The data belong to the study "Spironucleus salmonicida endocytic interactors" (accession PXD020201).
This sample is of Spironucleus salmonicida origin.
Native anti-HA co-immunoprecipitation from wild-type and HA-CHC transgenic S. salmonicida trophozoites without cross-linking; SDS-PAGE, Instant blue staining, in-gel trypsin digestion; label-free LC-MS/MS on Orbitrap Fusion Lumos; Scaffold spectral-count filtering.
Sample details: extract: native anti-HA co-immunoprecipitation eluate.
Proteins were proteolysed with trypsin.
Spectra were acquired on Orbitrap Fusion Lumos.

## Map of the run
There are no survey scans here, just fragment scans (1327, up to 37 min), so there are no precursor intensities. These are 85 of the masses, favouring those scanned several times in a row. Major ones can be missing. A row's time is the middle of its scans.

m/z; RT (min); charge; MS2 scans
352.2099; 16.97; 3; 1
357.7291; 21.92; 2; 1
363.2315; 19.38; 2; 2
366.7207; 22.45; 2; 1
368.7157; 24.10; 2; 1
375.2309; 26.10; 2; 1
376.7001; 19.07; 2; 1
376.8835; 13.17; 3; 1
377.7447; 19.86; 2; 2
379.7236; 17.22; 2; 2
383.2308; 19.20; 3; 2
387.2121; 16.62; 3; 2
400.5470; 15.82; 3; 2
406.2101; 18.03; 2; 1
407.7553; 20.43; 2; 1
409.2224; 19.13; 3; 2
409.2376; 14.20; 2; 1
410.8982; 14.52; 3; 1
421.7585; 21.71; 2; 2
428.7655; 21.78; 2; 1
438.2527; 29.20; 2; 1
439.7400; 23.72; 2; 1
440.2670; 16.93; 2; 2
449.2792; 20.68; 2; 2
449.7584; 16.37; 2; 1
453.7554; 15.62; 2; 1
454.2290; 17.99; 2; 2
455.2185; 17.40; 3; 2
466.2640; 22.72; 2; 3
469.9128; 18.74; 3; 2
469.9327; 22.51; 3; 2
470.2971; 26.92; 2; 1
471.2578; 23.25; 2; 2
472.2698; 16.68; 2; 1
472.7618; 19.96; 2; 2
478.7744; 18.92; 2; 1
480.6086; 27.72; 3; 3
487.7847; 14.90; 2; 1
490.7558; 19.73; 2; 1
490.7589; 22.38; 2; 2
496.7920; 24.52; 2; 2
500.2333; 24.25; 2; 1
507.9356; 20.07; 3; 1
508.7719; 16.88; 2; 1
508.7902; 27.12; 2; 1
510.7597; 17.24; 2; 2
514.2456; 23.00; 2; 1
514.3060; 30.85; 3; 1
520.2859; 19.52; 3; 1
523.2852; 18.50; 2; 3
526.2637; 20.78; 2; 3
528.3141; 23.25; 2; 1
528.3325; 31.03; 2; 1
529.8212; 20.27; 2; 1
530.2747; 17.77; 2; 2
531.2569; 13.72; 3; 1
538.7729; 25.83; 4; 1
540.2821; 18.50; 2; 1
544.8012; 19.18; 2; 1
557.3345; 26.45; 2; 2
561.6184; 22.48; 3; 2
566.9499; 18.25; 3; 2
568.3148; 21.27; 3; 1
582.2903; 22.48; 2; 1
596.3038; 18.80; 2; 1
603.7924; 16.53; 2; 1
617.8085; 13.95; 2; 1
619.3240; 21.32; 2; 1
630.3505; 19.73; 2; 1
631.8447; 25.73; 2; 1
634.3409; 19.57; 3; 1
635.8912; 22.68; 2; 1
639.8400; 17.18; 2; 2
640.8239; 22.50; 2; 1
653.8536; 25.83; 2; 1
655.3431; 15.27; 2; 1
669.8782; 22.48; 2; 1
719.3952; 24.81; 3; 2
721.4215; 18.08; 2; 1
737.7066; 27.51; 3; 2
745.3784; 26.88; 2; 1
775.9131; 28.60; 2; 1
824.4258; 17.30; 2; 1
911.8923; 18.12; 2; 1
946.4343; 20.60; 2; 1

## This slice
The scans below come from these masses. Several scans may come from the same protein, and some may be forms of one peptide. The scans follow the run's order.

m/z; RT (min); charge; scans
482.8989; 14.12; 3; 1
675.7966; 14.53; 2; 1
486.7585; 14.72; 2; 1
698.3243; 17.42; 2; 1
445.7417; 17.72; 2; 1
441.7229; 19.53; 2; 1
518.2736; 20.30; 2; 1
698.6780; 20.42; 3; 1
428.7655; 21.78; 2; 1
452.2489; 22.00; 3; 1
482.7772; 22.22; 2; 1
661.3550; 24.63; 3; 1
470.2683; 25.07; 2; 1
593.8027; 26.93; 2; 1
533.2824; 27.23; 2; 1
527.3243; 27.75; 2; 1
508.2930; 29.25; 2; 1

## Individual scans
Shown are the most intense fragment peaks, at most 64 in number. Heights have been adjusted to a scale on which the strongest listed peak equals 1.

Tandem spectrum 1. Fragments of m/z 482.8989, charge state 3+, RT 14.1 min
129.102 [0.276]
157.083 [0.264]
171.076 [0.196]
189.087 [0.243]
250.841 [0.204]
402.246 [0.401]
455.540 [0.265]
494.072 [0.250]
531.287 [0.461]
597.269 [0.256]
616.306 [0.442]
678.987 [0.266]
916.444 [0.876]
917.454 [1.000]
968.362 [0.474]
Top hit: TDDAKGAEQEVQR [0.90]
Identified fragments:
mz,ion
917.454,y8 13C
916.444,y8
531.287,y4
402.246,y3
189.087,a2

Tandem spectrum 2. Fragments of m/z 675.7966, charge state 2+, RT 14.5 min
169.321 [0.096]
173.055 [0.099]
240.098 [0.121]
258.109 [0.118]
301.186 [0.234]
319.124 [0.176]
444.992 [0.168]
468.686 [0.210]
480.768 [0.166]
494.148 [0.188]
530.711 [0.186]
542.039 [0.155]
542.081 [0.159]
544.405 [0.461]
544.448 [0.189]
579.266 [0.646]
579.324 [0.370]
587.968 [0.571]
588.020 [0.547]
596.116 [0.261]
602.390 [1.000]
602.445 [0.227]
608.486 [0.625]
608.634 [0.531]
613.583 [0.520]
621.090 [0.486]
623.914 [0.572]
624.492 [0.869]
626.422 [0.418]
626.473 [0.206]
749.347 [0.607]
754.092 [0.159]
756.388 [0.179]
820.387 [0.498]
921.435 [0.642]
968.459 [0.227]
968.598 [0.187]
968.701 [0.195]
Top hit: GDEQTASVM(ox)DGPK [0.90]
Identified fragments:
mz,ion
921.435,y9
749.347,y7
820.387,y8
301.186,y3
756.388,y8-CH4SO
173.055,b2

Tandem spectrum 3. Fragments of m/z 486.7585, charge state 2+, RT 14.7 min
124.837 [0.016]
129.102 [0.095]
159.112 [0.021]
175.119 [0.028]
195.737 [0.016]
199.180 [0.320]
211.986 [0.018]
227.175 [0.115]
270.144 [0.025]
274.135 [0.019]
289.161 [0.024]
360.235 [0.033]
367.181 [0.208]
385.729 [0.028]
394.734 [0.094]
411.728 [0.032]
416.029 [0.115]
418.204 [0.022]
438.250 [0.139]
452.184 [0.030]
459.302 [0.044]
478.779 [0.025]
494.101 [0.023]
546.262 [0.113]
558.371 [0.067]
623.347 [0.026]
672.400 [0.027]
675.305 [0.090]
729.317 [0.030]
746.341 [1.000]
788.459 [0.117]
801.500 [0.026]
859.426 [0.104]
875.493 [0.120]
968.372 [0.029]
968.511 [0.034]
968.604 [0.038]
Top hit: IIAEQENR [0.99]
Identified fragments:
mz,ion
746.341,y6
199.180,a2
227.175,b2
546.262,y4
859.426,y7
675.305,y5
729.317,y6-NH3
175.119,y1
289.161,y2
418.204,y3

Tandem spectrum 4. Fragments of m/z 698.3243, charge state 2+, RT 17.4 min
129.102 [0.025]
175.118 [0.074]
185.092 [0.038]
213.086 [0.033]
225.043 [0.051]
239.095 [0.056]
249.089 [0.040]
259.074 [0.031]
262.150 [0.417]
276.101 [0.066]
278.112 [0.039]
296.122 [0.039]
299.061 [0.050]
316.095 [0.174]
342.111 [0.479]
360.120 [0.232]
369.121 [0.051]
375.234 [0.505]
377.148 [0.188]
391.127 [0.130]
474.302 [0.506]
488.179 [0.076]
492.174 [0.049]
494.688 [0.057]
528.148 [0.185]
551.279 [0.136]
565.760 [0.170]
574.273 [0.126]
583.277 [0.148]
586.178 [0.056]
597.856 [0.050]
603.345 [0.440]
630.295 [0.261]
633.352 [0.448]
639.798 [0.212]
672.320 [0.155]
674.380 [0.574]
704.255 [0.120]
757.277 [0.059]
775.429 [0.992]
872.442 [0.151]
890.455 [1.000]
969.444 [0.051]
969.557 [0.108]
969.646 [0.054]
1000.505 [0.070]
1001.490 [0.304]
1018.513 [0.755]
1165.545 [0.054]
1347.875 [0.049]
Top hit: ETM(ox)QDTAEVISR [0.99]
Identified fragments:
mz,ion
890.455,y8
775.429,y7
1018.513,y9
674.380,y6
474.302,y4
375.234,y3
603.345,y5
262.150,y2
1001.490,y9-NH3
360.120,b3-H2O
377.148,int. TM(ox)Q
872.442,y8-H2O
583.277,y10++
551.279,y10-CH4SO++
391.127,int. M(ox)QD
574.273,y10-H2O++
704.255,b6-H2O
488.179,b4-H2O
175.118,y1
1000.505,y9-H2O
276.101,int. M(ox)Q
1165.545,y10
492.174,int. TM(ox)QD
249.089,int. TM(ox)
213.086,b2-H2O

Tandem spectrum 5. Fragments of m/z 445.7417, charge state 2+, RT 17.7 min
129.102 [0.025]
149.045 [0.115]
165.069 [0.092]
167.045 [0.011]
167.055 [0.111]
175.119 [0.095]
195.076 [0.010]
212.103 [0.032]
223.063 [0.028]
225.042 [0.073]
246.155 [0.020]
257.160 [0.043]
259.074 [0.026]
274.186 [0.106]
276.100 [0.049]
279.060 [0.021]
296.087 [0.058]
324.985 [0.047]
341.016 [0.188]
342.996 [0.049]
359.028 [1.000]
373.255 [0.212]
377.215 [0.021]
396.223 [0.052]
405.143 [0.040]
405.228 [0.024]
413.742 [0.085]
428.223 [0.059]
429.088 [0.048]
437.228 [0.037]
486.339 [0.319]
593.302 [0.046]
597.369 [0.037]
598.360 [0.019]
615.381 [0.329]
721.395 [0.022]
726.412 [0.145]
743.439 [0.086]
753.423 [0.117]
Top hit: M(ox)QEIVVR [0.99]
Identified fragments:
mz,ion
615.381,y5
486.339,y4
373.255,y3
726.412,y6-NH3
274.186,y2
175.119,y1
743.439,y6
413.742,p-CH4SO++
276.100,b2
257.160,y2-NH3
405.143,b3
437.228,p-NH3++
597.369,y5-H2O
212.103,b2-CH4SO
259.074,b2-NH3
598.360,y5-NH3

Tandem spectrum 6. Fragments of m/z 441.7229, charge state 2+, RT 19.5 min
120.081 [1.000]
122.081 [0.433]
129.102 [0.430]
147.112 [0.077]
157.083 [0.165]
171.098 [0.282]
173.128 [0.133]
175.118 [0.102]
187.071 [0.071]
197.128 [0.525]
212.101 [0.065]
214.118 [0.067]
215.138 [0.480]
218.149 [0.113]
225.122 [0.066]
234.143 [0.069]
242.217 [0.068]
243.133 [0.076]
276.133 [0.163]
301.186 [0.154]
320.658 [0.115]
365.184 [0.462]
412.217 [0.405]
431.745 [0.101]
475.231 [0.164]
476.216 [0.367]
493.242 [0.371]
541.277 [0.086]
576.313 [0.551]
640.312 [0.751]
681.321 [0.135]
Top hit: ELFQM(ox)AK [0.99]
Identified fragments:
mz,ion
120.081,immonium F
640.312,y5
576.313,y5-CH4SO
215.138,a2
365.184,y3
129.102,y1-H2O
493.242,y4
476.216,y4-NH3
475.231,y4-H2O
276.133,int. FQ
301.186,y3-CH4SO
320.658,y5++
218.149,y2
147.112,y1
243.133,b2
225.122,b2-H2O

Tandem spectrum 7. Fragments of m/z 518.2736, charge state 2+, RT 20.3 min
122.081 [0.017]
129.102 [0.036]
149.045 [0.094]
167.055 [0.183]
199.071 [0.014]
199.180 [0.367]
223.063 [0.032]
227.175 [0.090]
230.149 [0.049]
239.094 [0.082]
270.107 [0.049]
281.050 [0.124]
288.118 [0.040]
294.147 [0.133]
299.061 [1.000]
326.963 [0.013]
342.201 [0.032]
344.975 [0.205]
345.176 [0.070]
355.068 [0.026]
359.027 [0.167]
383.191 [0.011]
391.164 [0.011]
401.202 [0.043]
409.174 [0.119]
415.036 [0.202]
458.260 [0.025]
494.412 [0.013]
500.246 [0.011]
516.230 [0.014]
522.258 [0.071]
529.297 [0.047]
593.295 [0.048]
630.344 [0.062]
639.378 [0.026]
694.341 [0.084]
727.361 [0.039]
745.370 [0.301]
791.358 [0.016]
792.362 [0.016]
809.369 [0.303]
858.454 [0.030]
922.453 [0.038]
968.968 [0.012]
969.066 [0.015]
Top hit: LIDTAIDM(ox)K [0.99]
Identified fragments:
mz,ion
199.180,a2
809.369,y7
745.370,y7-CH4SO
294.147,y2
409.174,y3
227.175,b2
694.341,y6
522.258,y4
345.176,y3-CH4SO
630.344,y6-CH4SO
230.149,y2-CH4SO
270.107,int. DTA-H2O
593.295,y5
529.297,y5-CH4SO
401.202,int. IDTA
288.118,int. DTA
922.453,y8
129.102,y1-H2O
342.201,b3
858.454,y8-CH4SO
458.260,y4-CH4SO
791.358,y7-H2O
391.164,y3-H2O

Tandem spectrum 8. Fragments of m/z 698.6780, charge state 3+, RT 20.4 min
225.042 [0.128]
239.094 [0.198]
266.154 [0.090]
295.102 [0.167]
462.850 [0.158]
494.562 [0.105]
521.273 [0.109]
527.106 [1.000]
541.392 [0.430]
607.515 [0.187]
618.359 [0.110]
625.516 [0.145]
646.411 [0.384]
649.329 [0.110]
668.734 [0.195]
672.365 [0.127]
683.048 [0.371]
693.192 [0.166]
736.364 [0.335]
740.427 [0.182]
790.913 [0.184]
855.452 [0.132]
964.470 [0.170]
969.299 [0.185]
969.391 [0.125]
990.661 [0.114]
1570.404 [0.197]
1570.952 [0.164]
Top hit: IGVKNDLDM(ox)QDLSQQM(ox)VK [0.90]
Identified fragments:
mz,ion
736.364,y6
740.427,b7
964.470,y8
855.452,b8
672.365,y6-CH4SO
649.329,y5
521.273,y4

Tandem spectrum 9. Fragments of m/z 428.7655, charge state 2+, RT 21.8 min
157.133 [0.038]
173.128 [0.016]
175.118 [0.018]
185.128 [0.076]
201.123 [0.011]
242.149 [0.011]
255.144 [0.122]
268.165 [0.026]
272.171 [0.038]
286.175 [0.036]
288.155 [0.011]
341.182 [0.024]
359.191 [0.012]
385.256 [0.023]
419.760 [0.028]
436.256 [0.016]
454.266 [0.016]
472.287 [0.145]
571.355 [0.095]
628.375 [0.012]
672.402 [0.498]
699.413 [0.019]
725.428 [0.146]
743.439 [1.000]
Top hit: ISALPSIR [0.40]
Identified fragments:
mz,ion
743.439,y7
725.428,y7-H2O
472.287,y4
185.128,int. AL
157.133,int. AL-CO
419.760,p-H2O++
175.118,y1
173.128,a2
201.123,b2

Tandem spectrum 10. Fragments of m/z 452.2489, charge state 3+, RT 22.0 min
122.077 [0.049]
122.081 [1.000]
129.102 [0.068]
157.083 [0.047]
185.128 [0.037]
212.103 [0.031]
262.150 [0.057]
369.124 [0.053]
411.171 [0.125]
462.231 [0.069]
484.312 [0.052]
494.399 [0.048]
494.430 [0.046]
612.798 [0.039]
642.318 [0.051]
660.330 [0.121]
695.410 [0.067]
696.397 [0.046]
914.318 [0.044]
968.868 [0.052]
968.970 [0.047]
Top hit: KIELPNPTAESR [0.90]
Identified fragments:
mz,ion
660.330,y6
462.231,y4
695.410,b6
262.150,y2
484.312,b4
642.318,y6-H2O

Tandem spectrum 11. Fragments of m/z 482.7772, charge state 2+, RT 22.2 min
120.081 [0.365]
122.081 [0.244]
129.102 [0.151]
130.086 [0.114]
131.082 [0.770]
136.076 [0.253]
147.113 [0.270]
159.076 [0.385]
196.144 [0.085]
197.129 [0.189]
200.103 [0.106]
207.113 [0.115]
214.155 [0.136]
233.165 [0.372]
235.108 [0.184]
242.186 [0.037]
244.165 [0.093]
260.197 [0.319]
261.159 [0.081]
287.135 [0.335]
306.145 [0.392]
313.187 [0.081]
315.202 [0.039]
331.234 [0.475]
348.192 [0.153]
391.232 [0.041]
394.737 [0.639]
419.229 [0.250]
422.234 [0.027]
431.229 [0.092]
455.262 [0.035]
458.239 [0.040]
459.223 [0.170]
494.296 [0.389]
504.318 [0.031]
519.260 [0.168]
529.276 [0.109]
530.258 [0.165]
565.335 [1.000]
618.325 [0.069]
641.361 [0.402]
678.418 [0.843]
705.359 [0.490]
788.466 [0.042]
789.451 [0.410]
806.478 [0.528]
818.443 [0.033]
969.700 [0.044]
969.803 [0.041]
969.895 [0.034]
Top hit: SAQIAYALK [0.99]
Identified fragments:
mz,ion
565.335,y5
678.418,y6
131.082,a2
806.478,y7
705.359,b7
331.234,y3
789.451,y7-NH3
306.145,int. AYA
494.296,y4
159.076,b2
287.135,b3
260.197,y2
147.113,y1
136.076,immonium Y
419.229,int. IAYA
235.108,int. AY
129.102,y1-H2O
207.113,int. AY-CO
130.086,y1-NH3
200.103,int. AQ
313.187,int. AQI
242.186,y2-H2O
818.443,b8
Likely interfering peptide: FLSVGM(ox)APK/2 at m/z 483.26, with y2 244.165, b2 261.159, y3 315.202, b3 348.192, y5 519.260, y6 618.325

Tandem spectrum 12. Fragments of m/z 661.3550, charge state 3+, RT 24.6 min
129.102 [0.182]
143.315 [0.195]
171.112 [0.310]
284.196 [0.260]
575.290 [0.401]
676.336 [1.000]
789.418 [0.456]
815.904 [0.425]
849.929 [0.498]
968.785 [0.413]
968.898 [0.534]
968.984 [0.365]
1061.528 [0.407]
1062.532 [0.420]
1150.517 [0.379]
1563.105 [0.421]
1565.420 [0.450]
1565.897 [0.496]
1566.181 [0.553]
Top hit: AVLAGAFYKNSALTQNSAR [0.90]
Identified fragments:
mz,ion
676.336,y6
849.929,y16++
789.418,y7
1062.532,y10 13C
1061.528,y10
575.290,y5
171.112,b2
284.196,b3

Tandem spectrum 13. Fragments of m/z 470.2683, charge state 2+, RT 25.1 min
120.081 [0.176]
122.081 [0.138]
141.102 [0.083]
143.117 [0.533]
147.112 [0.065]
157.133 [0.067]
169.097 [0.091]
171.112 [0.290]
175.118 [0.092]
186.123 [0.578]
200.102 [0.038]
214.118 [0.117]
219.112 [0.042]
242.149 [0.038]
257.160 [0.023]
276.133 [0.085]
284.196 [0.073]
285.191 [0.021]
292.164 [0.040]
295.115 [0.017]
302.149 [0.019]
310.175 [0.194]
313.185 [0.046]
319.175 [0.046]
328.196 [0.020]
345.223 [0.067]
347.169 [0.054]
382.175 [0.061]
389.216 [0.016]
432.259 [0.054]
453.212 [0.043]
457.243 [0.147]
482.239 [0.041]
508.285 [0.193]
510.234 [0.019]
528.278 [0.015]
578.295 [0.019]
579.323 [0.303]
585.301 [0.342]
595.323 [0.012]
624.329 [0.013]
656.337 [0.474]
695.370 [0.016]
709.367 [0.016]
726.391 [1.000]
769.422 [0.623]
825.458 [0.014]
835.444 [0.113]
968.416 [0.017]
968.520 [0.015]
Top hit: AVLAGAFYK [0.99]
Identified fragments:
mz,ion
769.422,y7
143.117,a2
656.337,y6
585.301,y5
171.112,b2
310.175,y2
120.081,immonium F
457.243,y3
276.133,int. GAF
284.196,b3
147.112,y1
382.175,int. AFY
347.169,int. AGAF
313.185,int. LAGA
219.112,int. AF
292.164,y2-H2O
200.102,int. AGA
242.149,int. LAG
528.278,y4
Likely interfering peptide: NVFAYAVR/2 at m/z 470.26, with y1 175.118, b2 214.118, y3 345.223, y4 508.285, y5 579.323, y6 726.391, y7 825.458

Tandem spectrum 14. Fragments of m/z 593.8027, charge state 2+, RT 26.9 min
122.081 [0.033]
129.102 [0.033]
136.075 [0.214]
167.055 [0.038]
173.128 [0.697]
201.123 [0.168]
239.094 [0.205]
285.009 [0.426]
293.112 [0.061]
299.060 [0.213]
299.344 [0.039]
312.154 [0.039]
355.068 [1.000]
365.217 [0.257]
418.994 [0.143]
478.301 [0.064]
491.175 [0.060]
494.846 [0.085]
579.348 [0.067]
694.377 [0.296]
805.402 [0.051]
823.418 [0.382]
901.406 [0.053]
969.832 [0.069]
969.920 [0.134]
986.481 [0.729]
Top hit: SIYEDTIFAK [0.99]
Identified fragments:
mz,ion
986.481,y8
173.128,a2
823.418,y7
694.377,y6
365.217,y3
136.075,immonium Y
201.123,b2
579.348,y5
478.301,y4
293.112,int. YE
805.402,y7-H2O
129.102,y1-H2O

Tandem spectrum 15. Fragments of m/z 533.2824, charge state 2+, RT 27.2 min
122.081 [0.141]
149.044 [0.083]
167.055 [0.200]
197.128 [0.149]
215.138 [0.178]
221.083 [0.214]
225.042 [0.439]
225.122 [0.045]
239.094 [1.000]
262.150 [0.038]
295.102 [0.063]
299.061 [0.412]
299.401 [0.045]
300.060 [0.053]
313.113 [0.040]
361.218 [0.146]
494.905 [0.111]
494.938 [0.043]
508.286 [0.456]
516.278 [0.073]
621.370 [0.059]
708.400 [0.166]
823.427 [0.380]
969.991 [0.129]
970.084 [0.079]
Top hit: EIDSLFVSR [0.99]
Identified fragments:
mz,ion
508.286,y4
823.427,y7
215.138,a2
708.400,y6
361.218,y3
621.370,y5
225.122,b2-H2O
262.150,y2

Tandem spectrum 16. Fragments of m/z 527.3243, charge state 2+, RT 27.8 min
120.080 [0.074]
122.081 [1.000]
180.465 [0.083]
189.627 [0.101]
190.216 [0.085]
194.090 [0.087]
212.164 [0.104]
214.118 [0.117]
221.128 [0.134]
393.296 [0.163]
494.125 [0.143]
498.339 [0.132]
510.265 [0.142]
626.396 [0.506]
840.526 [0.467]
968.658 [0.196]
Top hit: VNTLQLLPR [0.90]
Identified fragments:
mz,ion
626.396,y5
840.526,y7
498.339,y4
214.118,b2

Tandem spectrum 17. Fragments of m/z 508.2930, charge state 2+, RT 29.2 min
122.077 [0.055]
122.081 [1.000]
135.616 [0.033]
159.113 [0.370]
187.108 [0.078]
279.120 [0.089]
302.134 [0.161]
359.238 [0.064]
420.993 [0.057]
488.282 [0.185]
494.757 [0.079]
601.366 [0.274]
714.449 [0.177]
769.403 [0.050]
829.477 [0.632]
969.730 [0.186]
Top hit: SVDLLEIAR [0.99]
Identified fragments:
mz,ion
829.477,y7
159.113,a2
601.366,y5
488.282,y4
714.449,y6
302.134,b3
187.108,b2
359.238,y3

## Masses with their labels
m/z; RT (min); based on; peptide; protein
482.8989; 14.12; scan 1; TDDAKGAEQEVQR; 26S protease regulatory subunit 8 (V6LK21)
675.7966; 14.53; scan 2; GDEQTASVM(ox)DGPK; ornithine carbamoyltransferase (V6LV86)
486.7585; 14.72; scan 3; IIAEQENR; SF-assemblin (V6LCE0)
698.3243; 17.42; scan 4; ETM(ox)QDTAEVISR; ornithine carbamoyltransferase (V6LV86)
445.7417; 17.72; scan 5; M(ox)QEIVVR; Uncharacterized protein (V6LGT4)
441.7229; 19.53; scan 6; ELFQM(ox)AK; 26S protease regulatory subunit 8 (V6LK21)
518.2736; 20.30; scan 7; LIDTAIDM(ox)K; ornithine carbamoyltransferase (V6LV86)
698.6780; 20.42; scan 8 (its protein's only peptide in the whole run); IGVKNDLDM(ox)QDLSQQM(ox)VK; Uncharacterized protein (V6LNW7) (rests on one peptide)
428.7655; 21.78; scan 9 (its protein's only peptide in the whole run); ISALPSIR (only a guess); Threonylcarbamoyladenosine tRNA methylthiotransferase (V6M254), if the peptide is right (rests on one peptide)
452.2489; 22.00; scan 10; KIELPNPTAESR; 26S protease regulatory subunit 8 (V6LK21)
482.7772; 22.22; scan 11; SAQIAYALK; Uncharacterized protein (V6LGT4)
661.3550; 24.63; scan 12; AVLAGAFYKNSALTQNSAR; Uncharacterized protein (V6LGT4)
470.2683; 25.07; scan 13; AVLAGAFYK; Uncharacterized protein (V6LGT4)
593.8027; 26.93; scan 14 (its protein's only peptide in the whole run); SIYEDTIFAK; Deoxynucleoside kinase family protein (V6LE15) (rests on one peptide)
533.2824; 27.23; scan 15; EIDSLFVSR; SF-assemblin (V6LCE0)
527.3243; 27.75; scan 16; VNTLQLLPR; 26S protease regulatory subunit 8 (V6LK21)
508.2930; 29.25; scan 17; SVDLLEIAR; 26S protease regulatory subunit 8 (V6LK21)

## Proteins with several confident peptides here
- Scans 1, 6, 10, 16 and 17: 5 peptides of 26S protease regulatory subunit 8 (SS50377_15189, V6LK21). These scans cover residues 86-94, 216-222, 242-254, 297-308 and 324-332 of its 390 residues.
- Scans 2, 4 and 7: 3 peptides of ornithine carbamoyltransferase (SS50377_15405, V6LV86). These scans cover residues 23-31, 87-98 and 277-289 of its 317 residues.
- Scans 3 and 15: 2 peptides of SF-assemblin (SS50377_18462, V6LCE0). These scans cover residues 106-113 and 181-189 of its 248 residues.
- Scans 5, 11, 12 and 13: 4 peptides of Uncharacterized protein (SS50377_16491, V6LGT4). These scans cover residues 95-113, 212-218 and 238-246 of its 274 residues.